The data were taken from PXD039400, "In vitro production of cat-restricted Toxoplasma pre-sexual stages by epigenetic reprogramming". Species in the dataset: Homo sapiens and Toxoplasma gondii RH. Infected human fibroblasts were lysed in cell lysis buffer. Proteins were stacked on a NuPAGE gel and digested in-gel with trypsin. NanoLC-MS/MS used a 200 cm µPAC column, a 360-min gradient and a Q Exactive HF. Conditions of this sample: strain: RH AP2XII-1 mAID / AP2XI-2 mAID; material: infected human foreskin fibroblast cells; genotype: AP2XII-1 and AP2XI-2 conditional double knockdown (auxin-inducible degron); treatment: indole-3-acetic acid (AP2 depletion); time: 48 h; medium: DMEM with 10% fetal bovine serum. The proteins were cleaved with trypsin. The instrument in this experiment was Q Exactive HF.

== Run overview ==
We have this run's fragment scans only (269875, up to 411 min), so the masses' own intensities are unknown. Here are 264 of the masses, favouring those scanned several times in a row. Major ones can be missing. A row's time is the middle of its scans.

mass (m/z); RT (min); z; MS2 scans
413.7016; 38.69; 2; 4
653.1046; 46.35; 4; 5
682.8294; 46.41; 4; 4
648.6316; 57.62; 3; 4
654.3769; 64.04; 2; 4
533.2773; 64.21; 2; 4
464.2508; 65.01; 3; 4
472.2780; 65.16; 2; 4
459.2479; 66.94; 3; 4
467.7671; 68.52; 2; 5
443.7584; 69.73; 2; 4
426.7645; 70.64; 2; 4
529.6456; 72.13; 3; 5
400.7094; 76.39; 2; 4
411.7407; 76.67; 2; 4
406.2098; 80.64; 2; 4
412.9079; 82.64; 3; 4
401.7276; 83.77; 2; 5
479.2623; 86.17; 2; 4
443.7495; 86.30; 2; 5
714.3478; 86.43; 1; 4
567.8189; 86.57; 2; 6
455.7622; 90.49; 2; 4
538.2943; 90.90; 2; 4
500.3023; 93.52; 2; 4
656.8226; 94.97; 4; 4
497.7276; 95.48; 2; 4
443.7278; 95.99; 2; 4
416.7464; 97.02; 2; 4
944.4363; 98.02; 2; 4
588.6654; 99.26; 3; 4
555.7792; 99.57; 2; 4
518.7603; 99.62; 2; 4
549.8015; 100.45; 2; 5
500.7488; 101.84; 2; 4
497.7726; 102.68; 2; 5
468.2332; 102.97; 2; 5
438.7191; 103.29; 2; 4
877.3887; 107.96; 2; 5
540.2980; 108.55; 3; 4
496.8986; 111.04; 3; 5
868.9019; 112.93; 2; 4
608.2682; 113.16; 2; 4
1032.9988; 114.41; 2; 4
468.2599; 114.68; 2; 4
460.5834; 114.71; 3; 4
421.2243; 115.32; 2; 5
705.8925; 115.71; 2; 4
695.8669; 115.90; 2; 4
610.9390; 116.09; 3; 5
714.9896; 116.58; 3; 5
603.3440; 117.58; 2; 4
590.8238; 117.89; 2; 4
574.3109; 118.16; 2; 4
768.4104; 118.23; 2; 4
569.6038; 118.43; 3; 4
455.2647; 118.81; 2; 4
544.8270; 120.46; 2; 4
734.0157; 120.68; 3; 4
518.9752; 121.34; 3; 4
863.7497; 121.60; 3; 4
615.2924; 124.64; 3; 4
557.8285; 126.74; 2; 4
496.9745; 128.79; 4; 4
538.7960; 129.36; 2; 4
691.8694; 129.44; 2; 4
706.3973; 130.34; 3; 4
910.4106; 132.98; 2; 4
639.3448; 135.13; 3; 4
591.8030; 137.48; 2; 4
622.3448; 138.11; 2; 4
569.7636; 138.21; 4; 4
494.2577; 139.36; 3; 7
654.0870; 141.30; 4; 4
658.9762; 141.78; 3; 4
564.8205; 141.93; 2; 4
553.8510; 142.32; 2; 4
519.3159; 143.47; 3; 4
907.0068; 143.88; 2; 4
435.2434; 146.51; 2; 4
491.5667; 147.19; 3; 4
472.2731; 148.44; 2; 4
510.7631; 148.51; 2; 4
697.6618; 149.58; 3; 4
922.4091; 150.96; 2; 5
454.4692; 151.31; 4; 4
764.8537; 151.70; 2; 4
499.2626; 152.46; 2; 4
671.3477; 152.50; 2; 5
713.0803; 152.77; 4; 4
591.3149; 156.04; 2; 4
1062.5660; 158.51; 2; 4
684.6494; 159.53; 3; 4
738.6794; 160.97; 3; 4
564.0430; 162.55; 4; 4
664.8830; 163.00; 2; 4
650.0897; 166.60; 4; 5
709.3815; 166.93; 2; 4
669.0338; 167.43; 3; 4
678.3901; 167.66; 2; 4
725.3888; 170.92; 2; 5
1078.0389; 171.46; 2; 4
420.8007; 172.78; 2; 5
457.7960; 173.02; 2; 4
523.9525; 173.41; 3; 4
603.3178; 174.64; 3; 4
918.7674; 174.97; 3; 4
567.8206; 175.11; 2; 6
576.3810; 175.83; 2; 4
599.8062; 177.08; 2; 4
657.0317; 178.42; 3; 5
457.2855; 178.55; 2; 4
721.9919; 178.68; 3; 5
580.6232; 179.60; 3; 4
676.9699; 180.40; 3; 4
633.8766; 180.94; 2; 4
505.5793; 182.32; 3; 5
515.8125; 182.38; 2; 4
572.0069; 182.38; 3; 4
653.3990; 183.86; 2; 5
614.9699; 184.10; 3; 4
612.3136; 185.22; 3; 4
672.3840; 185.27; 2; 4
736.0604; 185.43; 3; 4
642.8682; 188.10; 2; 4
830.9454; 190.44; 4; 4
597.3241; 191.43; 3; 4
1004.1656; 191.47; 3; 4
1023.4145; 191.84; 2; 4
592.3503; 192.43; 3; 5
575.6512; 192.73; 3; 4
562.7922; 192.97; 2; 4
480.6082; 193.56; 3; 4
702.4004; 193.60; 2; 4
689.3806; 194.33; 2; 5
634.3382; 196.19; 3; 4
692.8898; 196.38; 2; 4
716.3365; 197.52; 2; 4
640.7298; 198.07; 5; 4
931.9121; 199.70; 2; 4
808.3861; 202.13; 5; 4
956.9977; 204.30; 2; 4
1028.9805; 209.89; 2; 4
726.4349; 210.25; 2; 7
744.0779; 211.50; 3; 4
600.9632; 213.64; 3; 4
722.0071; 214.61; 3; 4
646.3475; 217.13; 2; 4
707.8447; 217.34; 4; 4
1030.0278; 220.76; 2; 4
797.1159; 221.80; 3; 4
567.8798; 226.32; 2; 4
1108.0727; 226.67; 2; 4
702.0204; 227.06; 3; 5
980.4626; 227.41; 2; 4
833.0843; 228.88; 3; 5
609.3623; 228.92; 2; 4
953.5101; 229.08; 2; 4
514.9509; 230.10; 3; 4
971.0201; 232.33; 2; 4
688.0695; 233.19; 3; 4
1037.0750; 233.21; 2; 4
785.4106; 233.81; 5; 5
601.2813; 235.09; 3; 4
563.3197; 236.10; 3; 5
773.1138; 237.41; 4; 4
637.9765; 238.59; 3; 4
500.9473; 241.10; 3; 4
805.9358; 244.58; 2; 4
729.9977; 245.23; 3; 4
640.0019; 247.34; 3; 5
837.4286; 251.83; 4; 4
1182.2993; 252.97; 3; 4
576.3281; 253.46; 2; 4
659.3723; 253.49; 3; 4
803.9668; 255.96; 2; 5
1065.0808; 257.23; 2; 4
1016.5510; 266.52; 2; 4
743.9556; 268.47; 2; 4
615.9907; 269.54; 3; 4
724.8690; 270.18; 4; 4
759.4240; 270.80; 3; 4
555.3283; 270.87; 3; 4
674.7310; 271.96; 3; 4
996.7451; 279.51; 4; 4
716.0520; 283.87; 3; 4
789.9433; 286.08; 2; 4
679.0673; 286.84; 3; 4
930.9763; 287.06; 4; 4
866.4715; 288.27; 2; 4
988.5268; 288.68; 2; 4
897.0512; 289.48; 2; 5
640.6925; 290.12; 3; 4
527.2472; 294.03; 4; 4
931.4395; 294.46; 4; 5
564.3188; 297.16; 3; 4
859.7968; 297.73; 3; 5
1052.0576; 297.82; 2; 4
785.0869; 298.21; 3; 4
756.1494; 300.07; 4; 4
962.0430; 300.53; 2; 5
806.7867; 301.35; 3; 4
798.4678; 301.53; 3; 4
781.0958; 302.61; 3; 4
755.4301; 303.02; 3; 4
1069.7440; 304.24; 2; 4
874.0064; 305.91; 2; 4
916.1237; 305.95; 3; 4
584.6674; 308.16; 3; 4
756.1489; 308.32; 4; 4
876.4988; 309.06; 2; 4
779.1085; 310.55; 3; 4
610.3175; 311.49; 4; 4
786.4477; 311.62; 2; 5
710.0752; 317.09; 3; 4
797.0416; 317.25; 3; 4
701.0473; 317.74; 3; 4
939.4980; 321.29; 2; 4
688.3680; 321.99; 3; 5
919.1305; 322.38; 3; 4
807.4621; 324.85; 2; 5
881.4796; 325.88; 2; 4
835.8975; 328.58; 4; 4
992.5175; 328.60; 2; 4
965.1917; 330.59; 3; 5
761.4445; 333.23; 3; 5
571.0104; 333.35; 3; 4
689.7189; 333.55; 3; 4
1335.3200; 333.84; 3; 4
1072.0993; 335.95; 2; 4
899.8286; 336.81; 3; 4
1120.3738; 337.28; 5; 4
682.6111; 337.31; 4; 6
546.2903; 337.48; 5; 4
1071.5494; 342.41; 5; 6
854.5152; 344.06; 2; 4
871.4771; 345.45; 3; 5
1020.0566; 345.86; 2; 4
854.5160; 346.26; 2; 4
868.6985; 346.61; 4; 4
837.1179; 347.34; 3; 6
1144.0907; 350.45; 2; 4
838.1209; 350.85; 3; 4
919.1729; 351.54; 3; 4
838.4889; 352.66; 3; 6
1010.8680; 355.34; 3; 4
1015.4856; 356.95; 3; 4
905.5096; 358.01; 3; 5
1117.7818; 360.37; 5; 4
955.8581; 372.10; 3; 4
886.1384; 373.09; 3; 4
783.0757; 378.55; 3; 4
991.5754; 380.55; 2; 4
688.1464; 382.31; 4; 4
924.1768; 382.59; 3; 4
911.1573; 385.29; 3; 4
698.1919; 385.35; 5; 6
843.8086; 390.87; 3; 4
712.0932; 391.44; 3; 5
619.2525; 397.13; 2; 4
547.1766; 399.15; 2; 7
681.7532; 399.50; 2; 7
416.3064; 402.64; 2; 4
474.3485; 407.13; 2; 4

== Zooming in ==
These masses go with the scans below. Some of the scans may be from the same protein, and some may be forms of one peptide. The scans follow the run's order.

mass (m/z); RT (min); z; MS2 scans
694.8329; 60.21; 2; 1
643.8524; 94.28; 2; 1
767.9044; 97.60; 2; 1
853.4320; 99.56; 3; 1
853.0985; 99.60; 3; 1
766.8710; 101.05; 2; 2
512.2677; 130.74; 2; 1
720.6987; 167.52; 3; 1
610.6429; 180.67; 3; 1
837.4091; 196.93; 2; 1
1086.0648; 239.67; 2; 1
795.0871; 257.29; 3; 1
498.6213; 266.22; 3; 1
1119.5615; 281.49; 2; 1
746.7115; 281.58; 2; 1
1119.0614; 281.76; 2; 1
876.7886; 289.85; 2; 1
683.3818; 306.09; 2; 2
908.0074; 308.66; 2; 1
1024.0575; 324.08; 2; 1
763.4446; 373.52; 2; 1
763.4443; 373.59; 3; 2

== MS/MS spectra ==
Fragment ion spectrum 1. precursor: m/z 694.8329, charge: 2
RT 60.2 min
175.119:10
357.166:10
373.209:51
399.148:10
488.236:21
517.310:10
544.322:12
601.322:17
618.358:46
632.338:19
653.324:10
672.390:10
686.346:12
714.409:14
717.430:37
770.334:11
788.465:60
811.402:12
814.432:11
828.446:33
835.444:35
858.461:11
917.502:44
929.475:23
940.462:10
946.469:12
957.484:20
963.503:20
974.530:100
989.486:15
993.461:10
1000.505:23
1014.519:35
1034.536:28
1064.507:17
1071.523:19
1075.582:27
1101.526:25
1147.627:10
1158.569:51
Explained peaks: y3 = 373.209, y4 = 488.236, y5 = 601.322, y6 = 714.409, b8-H2O = 770.334, y7 = 828.446, y8-NH3 = 940.462, y8 = 957.484, y9 = 1014.519, y11 = 1158.569
Likeliest peptide: ETGSGENLLDPEK
P(correct): 99%
Could also be: none in contention

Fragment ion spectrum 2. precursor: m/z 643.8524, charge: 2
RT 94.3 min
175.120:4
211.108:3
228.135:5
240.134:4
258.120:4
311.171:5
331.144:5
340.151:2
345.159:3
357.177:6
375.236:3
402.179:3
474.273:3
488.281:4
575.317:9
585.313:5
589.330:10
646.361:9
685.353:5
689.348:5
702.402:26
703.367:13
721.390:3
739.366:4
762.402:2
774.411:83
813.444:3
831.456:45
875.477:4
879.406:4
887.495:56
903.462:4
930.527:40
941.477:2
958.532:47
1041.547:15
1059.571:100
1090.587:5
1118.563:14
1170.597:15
Explained peaks: y1 = 175.120, b2-NH3 = 211.108, b2 = 228.135, b3-NH3 = 340.151, b3 = 357.177, y4 = 488.281, y10-H2O++ = 585.313, y5 = 589.330, y6 = 702.402, y7-H2O = 813.444, y7 = 831.456, y8 = 930.527, y9-H2O = 1041.547, y9 = 1059.571, y10-NH3 = 1170.597
Likeliest peptide: VQEVELTALER
P(correct): 99%
Could also be: none in contention

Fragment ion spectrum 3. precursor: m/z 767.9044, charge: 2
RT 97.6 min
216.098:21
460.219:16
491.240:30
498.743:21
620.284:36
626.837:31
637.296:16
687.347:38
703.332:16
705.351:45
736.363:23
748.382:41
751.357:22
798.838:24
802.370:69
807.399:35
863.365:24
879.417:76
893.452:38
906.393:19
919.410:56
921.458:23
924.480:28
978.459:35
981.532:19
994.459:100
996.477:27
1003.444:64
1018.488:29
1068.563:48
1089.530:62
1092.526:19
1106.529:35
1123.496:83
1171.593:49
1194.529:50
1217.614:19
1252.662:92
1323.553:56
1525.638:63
Explained peaks: nothing assigned
Likeliest peptide: unknown
Seems to contain ions of: SQMTQEASDEAEDMKEAMNR (3+), giving b2 = 216.098, y4 = 491.240, y5 = 620.284, y6 = 748.382, y7 = 879.417, y10 = 1194.529

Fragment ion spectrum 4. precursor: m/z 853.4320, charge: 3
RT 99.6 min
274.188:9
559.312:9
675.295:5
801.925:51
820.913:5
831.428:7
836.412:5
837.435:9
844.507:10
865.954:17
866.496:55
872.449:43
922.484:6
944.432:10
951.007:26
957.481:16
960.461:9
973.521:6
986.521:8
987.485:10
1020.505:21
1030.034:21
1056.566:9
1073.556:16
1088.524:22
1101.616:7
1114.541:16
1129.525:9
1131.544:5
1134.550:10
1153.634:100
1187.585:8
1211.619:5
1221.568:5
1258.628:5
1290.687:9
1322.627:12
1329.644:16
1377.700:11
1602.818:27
Explained peaks: y2 = 274.188, y17++ = 801.925, y18++ = 837.435, y19++ = 865.954, y20++ = 922.484, y21++ = 951.007, y22++ = 986.521, y23++ = 1030.034, y11 = 1056.566, y12 = 1153.634, y13 = 1290.687, y14 = 1377.700, y17 = 1602.818
Likeliest peptide: DASPQSAGLGAPGASHPNAGAGLALDVR picked at isotope +1
P(correct): 90%
Could also be: none in contention

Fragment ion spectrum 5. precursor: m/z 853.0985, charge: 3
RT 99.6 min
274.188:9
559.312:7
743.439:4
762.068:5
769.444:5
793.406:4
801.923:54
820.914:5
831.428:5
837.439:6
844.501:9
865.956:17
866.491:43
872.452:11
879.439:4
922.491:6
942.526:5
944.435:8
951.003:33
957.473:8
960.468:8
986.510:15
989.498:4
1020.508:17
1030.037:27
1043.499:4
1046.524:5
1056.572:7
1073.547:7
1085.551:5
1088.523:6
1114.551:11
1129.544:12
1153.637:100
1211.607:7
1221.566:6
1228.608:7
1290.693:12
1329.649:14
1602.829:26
Explained peaks: y2 = 274.188, y7 = 743.439, y25+++ = 762.068, y17-NH3++ = 793.406, y17++ = 801.923, y18++ = 837.439, y19++ = 865.956, y20++ = 922.491, y10 = 942.526, y21++ = 951.003, y22++ = 986.510, y23++ = 1030.037, y11 = 1056.572, y24-NH3++ = 1085.551, y12 = 1153.637, y13 = 1290.693, y17 = 1602.829
Likeliest peptide: DASPQSAGLGAPGASHPNAGAGLALDVR
P(correct): 90%
Could also be: none in contention
Apparently also in the isolation window: DDTSKQPTAVAYATEDPPLPSEVK (3+), giving y5 = 559.312, y7 = 769.444, b9 = 944.435, b10 = 1043.499, y11 = 1211.607

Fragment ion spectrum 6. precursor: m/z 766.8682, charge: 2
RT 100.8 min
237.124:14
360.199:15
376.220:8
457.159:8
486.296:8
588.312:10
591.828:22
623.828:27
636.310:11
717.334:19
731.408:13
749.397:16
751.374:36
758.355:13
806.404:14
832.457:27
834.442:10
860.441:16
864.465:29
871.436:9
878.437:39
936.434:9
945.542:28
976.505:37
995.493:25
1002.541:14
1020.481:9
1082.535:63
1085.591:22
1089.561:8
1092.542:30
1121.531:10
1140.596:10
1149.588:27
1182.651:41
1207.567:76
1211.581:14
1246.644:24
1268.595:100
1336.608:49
Explained peaks: internal-PEDD = 457.159, y5 = 636.310, y12++ = 717.334, y6 = 749.397, precursor-NH3++ = 758.355, y7-H2O = 860.441, y7 = 878.437, y9 = 1092.542, y10 = 1207.567, y11 = 1336.608
Likeliest peptide: VPEDDVELQAFDR
P(correct): 99%
Could also be: none in contention
Apparently also in the isolation window: WTPGM[+15.9949]LTNQITQK (2+), giving y3 = 376.220, y6 = 731.408, y7 = 832.457, y8 = 945.542, y11 = 1246.644

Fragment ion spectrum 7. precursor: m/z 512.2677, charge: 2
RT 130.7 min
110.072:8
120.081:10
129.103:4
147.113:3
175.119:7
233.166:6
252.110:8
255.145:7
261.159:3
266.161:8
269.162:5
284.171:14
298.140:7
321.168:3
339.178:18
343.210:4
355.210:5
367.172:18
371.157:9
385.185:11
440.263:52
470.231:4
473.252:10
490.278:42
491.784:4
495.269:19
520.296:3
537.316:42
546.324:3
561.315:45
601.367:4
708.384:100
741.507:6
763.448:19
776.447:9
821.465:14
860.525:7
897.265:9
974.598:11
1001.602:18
Explained peaks: imm F = 120.081, y1 = 175.119, internal-LF-CO = 233.166, internal-LF = 261.159, b3-H2O = 298.140, y4-NH3 = 473.252, y4 = 490.278, y5 = 561.315, y6 = 708.384, y7 = 821.465
Likeliest peptide: DSLFAPAFR
P(correct): 99%
Could also be: none in contention

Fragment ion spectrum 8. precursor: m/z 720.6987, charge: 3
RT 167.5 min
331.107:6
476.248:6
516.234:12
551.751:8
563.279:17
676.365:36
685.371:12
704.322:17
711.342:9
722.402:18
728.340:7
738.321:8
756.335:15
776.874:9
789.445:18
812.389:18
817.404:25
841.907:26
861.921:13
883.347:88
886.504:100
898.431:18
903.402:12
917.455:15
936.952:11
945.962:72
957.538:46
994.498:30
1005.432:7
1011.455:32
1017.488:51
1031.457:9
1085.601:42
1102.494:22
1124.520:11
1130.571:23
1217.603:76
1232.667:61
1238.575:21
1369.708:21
Explained peaks: y4 = 476.248, y5 = 563.279, y6 = 676.365, y12++ = 685.371, y7 = 789.445, y8 = 886.504, y16++ = 917.455, y17-H2O++ = 936.952, y17++ = 945.962, y9 = 957.538, y18++ = 994.498, y10 = 1085.601, y11 = 1232.667, y12 = 1369.708
Likeliest peptide: TAPGSFETHFQAPILSSVDR
P(correct): 99%
Could also be: none in contention

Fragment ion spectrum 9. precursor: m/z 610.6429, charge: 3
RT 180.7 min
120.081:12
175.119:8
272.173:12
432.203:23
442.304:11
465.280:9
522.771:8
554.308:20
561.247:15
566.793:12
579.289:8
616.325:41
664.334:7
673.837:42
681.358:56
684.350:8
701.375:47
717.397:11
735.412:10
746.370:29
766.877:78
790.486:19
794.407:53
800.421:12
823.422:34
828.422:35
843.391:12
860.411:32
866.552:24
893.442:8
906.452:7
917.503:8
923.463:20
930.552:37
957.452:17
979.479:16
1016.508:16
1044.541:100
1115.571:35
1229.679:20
Explained peaks: y1 = 175.119, y11++ = 566.793, y12++ = 616.325, y13++ = 673.837, y6 = 717.397, y14++ = 766.877, y15++ = 823.422
Likeliest peptide: SPLWDVSAAADDLTGRR
P(correct): 90%
Could also be: none in contention

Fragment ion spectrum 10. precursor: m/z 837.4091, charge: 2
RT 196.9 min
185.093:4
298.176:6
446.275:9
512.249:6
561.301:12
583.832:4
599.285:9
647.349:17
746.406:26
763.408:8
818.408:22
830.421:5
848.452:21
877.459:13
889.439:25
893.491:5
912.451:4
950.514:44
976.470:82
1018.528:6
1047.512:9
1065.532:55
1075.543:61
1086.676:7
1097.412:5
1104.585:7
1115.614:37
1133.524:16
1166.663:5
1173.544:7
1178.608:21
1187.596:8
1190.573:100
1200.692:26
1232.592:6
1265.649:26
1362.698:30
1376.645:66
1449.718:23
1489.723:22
Explained peaks: b2 = 185.093, b3 = 298.176, y4 = 446.275, internal-PLWD = 512.249, y5 = 561.301, b5 = 599.285, y8 = 818.408, y9 = 889.439, y10 = 976.470, y11 = 1075.543, y12-NH3 = 1173.544, y12 = 1190.573, y13 = 1376.645, y14 = 1489.723
Likeliest peptide: SPLWDVSAAADDLTGR
P(correct): 99%
Could also be: none in contention

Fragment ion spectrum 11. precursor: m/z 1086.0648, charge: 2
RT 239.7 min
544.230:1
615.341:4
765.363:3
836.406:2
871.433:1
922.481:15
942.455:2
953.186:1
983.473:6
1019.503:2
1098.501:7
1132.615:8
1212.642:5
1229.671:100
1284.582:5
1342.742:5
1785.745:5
Explained peaks: y11++ = 615.341, y8 = 922.481, b10 = 942.455, y10 = 1132.615, y11-NH3 = 1212.642, y11 = 1229.671, y12 = 1342.742
Likeliest peptide: AVLDGSGDNLPPLPSYVFGPR
P(correct): 60%
Could also be: none in contention

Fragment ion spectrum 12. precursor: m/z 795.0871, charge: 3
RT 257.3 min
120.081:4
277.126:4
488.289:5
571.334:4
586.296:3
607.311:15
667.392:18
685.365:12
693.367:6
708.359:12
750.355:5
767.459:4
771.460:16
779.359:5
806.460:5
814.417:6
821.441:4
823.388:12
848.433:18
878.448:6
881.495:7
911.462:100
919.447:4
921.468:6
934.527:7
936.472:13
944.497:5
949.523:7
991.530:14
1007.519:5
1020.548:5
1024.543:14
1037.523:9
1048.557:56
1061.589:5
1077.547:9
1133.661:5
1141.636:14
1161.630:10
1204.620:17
Explained peaks: imm F = 120.081, b5 = 571.334, y5 = 607.311, y6 = 708.359, b7 = 771.460, y7 = 823.388, y8-NH3 = 919.447, b8 = 934.527, y8 = 936.472, b9 = 991.530, y9 = 1037.523, b10 = 1048.557, b11 = 1161.630
Likeliest peptide: RFPAVSLYGGIANTLDTPFTDK
P(correct): 99%
Could also be: none in contention

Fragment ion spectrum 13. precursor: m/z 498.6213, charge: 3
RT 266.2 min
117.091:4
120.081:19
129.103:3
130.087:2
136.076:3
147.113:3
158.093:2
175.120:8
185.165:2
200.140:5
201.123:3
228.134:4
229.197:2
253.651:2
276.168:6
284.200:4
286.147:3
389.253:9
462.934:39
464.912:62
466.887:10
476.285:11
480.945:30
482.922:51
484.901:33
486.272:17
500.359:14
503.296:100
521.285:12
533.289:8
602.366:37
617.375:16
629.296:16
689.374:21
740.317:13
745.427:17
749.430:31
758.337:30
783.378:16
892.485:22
Explained peaks: imm F = 120.081, y1-NH3 = 158.093, y1 = 175.120, internal-NL-CO = 200.140, internal-NL = 228.134, b2 = 276.168, y3 = 389.253, b4-H2O = 486.272, y4 = 503.296, y5 = 602.366, b5 = 617.375, b6 = 745.427, y6 = 749.430, b7 = 892.485
Likeliest peptide: KFDLLQFVNLTR
P(correct): 99%
Could also be: none in contention

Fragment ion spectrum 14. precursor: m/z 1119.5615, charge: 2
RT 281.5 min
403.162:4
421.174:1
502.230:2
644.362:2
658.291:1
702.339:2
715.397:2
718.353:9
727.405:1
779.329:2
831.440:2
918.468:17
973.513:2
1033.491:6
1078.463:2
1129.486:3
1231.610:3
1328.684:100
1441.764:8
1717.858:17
Explained peaks: b4-H2O = 403.162, b4 = 421.174, b5-H2O = 502.230, y7 = 718.353, y8 = 831.440, y9 = 918.468, y10 = 1033.491, y12 = 1231.610, y13 = 1328.684, y14 = 1441.764, y16 = 1717.858
Likeliest peptide: DGFTVFELPVVDSLPSSGSQR picked at isotope +1
P(correct): 90%
Could also be: none in contention

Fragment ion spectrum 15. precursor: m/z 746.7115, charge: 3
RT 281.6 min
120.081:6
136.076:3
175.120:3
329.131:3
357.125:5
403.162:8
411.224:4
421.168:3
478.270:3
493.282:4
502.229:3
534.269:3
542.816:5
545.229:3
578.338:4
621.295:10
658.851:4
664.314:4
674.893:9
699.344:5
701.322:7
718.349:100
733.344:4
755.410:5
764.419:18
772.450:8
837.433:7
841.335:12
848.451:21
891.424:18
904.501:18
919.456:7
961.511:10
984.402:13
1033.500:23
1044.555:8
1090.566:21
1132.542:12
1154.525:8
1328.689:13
Explained peaks: imm F = 120.081, y1 = 175.120, b4-H2O = 403.162, internal-PVVD = 411.224, b4 = 421.168, b5-H2O = 502.229, y5 = 534.269, y6 = 621.295, y7-NH3 = 701.322, y7 = 718.349, b8-H2O = 891.424, y10 = 1033.500, y11 = 1132.542, y13 = 1328.689
Likeliest peptide: DGFTVFELPVVDSLPSSGSQR picked at isotope +1
P(correct): 90%
Could also be: none in contention

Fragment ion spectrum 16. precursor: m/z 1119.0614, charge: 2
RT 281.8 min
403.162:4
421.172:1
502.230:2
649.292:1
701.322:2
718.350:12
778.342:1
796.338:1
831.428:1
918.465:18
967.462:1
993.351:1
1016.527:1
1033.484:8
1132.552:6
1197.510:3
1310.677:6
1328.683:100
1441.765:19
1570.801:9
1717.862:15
Explained peaks: b4-H2O = 403.162, b4 = 421.172, b5-H2O = 502.230, b6-H2O = 649.292, y7-NH3 = 701.322, y7 = 718.350, b7-H2O = 778.342, b7 = 796.338, y8 = 831.428, y9 = 918.465, y10 = 1033.484, y11 = 1132.552, y13-H2O = 1310.677, y13 = 1328.683, y14 = 1441.765, y15 = 1570.801, y16 = 1717.862
Likeliest peptide: DGFTVFELPVVDSLPSSGSQR
P(correct): 99%
Could also be: none in contention

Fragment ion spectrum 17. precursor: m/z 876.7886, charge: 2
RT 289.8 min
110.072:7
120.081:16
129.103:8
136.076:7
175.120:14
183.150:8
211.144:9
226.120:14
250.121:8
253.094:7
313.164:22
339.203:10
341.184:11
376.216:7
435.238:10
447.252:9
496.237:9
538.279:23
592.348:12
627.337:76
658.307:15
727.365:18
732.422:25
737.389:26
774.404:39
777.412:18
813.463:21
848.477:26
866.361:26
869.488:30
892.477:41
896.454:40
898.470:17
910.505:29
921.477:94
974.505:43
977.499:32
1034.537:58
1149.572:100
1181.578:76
Explained peaks: nothing assigned
Likeliest peptide: unidentified

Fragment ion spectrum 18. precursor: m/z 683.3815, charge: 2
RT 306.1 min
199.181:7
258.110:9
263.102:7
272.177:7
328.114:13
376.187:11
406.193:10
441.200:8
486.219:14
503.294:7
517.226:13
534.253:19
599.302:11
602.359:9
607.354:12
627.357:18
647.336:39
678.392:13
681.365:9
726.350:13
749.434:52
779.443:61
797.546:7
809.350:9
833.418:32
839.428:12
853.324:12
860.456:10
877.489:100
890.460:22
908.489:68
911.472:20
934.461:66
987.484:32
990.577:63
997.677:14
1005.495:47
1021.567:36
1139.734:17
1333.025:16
Relative to scan 13, the neutral mass is about 128.09 Da lighter. Recurring here: scan 13's y4, y5 and y6.
Explained peaks: b2 = 263.102, b3 = 376.187, y4 = 503.294, y5 = 602.359, y6 = 749.434, y7-NH3 = 860.456, y7 = 877.489, y8 = 990.577
Likeliest peptide: FDLLQFVNLTR
P(correct): 99%
Could also be: none in contention
Apparently also in the isolation window: AADLDLPDDLATWLQDSGK (3+), giving b3 = 258.110, y4 = 406.193, b5 = 486.219, y5 = 534.253, b6 = 599.302, y6 = 647.336, y7 = 833.418, y8 = 934.461, y9 = 1005.495

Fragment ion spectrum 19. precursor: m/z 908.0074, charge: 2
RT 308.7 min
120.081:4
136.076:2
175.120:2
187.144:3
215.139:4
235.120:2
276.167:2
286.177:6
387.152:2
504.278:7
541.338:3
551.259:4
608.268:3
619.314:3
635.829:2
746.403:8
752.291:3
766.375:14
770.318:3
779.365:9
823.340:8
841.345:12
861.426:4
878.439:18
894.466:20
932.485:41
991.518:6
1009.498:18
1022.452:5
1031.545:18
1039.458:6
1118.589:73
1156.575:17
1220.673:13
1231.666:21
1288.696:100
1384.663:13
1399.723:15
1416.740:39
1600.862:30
Explained peaks: y1 = 175.120, a2 = 187.144, b2 = 215.139, b3 = 286.177, y6 = 746.403, y7 = 932.485, y8 = 1031.545, y9 = 1118.589, y10 = 1231.666, y11 = 1288.696, y12-NH3 = 1399.723, y12 = 1416.740, y14 = 1600.862
Likeliest peptide: TIALQGLSVWSEEILR
P(correct): 99%
Could also be: none in contention

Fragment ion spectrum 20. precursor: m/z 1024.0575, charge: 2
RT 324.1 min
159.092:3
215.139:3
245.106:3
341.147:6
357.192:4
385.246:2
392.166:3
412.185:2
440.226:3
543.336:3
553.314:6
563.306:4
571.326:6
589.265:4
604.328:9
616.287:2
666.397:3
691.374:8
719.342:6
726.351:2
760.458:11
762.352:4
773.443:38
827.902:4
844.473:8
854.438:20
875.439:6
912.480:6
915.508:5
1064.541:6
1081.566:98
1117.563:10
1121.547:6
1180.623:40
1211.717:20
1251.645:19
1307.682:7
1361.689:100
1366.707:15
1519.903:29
Explained peaks: imm W = 159.092, b2 = 215.139, internal-LWG = 357.192, b5-H2O = 553.314, y5 = 563.306, b5 = 571.326, internal-PFSDAA = 589.265, b6-H2O = 666.397, y7 = 773.443, y8 = 844.473, y9 = 915.508, y11 = 1117.563, y13 = 1361.689
Likeliest peptide: TLLWGLPFSDAAPILESSK picked at isotope +2
P(correct): 90%
Could also be: none in contention

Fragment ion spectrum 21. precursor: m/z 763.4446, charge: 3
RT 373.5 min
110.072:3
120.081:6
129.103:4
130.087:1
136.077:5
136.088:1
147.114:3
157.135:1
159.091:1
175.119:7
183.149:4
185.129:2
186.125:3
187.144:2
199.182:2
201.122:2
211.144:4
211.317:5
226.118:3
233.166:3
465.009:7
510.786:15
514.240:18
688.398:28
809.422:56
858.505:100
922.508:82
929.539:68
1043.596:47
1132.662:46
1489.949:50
Explained peaks: imm H = 110.072, imm Y = 136.077, internal-AL-CO = 157.135, y1 = 175.119, internal-LP-CO = 183.149, internal-AL = 185.129, internal-LP = 211.144, b5 = 514.240, y6 = 688.398, b8 = 809.422, y8 = 858.505, b9 = 922.508, y9 = 929.539, y10 = 1043.596, b11 = 1132.662
Likeliest peptide: YAAHAPVVLPLLNAGLTALLDR
P(correct): 90%
Could also be: none in contention

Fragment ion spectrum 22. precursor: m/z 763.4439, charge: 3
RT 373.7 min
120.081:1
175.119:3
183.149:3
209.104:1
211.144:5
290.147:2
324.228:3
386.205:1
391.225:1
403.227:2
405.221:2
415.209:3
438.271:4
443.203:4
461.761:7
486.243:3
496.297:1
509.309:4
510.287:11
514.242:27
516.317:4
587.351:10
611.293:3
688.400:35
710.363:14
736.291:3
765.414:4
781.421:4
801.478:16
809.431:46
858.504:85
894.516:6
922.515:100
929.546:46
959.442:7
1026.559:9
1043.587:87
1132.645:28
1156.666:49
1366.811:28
Same precursor as scan 21 and at about the same time. Recurring here: that scan's b8, b9, b11, y1, y6, y8, y9 and y10.
Explained peaks: y1 = 175.119, internal-LP-CO = 183.149, internal-AH = 209.104, internal-LP = 211.144, y2 = 290.147, internal-LPL = 324.228, y3-NH3 = 386.205, y3 = 403.227, b8++ = 405.221, a4 = 415.209, internal-PLLN = 438.271, b4 = 443.203, b9++ = 461.761, a5 = 486.243, internal-PLLNA = 509.309, b10++ = 510.287, b5 = 514.242, y4 = 516.317, y5 = 587.351, b6 = 611.293, y6 = 688.400, b7 = 710.363, y7 = 801.478, b8 = 809.431, y8 = 858.504, a9 = 894.516, b9 = 922.515, y9 = 929.546, y10-NH3 = 1026.559, y10 = 1043.587, b11 = 1132.645, y11 = 1156.666, y13 = 1366.811
Likeliest peptide: YAAHAPVVLPLLNAGLTALLDR
P(correct): 99%
Could also be: none in contention

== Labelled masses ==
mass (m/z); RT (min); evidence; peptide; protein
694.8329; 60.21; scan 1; ETGSGENLLDPEK; Transmembrane protein (V4ZDB4)
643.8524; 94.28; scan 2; VQEVELTALER; B-cell receptor-associated 31-like protein (V4Z879)
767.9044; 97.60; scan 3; unassigned; -
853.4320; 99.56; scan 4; DASPQSAGLGAPGASHPNAGAGLALDVR picked at isotope +1; B-cell receptor-associated 31-like protein (V4Z879)
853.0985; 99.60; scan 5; DASPQSAGLGAPGASHPNAGAGLALDVR; B-cell receptor-associated 31-like protein (V4Z879)
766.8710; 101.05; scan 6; VPEDDVELQAFDR; Transmembrane protein (V4ZDB4)
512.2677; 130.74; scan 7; DSLFAPAFR; Transmembrane protein (V4ZDB4)
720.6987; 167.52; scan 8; TAPGSFETHFQAPILSSVDR; Transmembrane protein (V4ZDB4)
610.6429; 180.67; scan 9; SPLWDVSAAADDLTGRR; Transmembrane protein (V4ZDB4)
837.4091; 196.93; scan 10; SPLWDVSAAADDLTGR; Transmembrane protein (V4ZDB4)
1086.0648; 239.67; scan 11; AVLDGSGDNLPPLPSYVFGPR (uncertain); Transmembrane protein (V4ZDB4), if the peptide is right
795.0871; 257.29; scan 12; RFPAVSLYGGIANTLDTPFTDK; Transmembrane protein (V4ZDB4)
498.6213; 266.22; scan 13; KFDLLQFVNLTR; FMP27 C-terminal domain-containing protein (B6KP80)
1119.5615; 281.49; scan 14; DGFTVFELPVVDSLPSSGSQR picked at isotope +1; Transmembrane protein (V4ZDB4)
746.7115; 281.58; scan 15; DGFTVFELPVVDSLPSSGSQR picked at isotope +1; Transmembrane protein (V4ZDB4)
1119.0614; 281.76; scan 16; DGFTVFELPVVDSLPSSGSQR; Transmembrane protein (V4ZDB4)
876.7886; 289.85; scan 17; unassigned; -
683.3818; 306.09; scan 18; FDLLQFVNLTR; FMP27 C-terminal domain-containing protein (B6KP80)
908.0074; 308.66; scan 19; TIALQGLSVWSEEILR; Transmembrane protein (V4ZDB4)
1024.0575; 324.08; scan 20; TLLWGLPFSDAAPILESSK picked at isotope +2; Transmembrane protein (V4ZDB4)
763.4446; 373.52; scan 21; YAAHAPVVLPLLNAGLTALLDR; Transmembrane protein (V4ZDB4)
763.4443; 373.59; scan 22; YAAHAPVVLPLLNAGLTALLDR; Transmembrane protein (V4ZDB4)

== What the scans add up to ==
- Scans 1, 6, 7, 8, 9, 10, 12, 14, 15, 16, 19, 20, 21 and 22: 11 peptides of Transmembrane protein (BN1205_056640, V4ZDB4, Toxoplasma gondii). These scans cover residues 650-671, 914-932, 1047-1063, 1094-1113, 1153-1165, 1310-1330, 1536-1573, 1663-1671 and 1730-1742 of its 1981 residues. Scan 11 may belong here too.
- Scans 2, 4 and 5: 2 peptides of B-cell receptor-associated 31-like protein (TGVEG_275770, V4Z879, Toxoplasma gondii). These scans cover residues 95-122 and 232-242 of its 283 residues.
- Scans 13 and 18: 2 peptides of FMP27 C-terminal domain-containing protein (BN1205_039540, B6KP80, Toxoplasma gondii). These scans cover residues 239-250 of its 505 residues.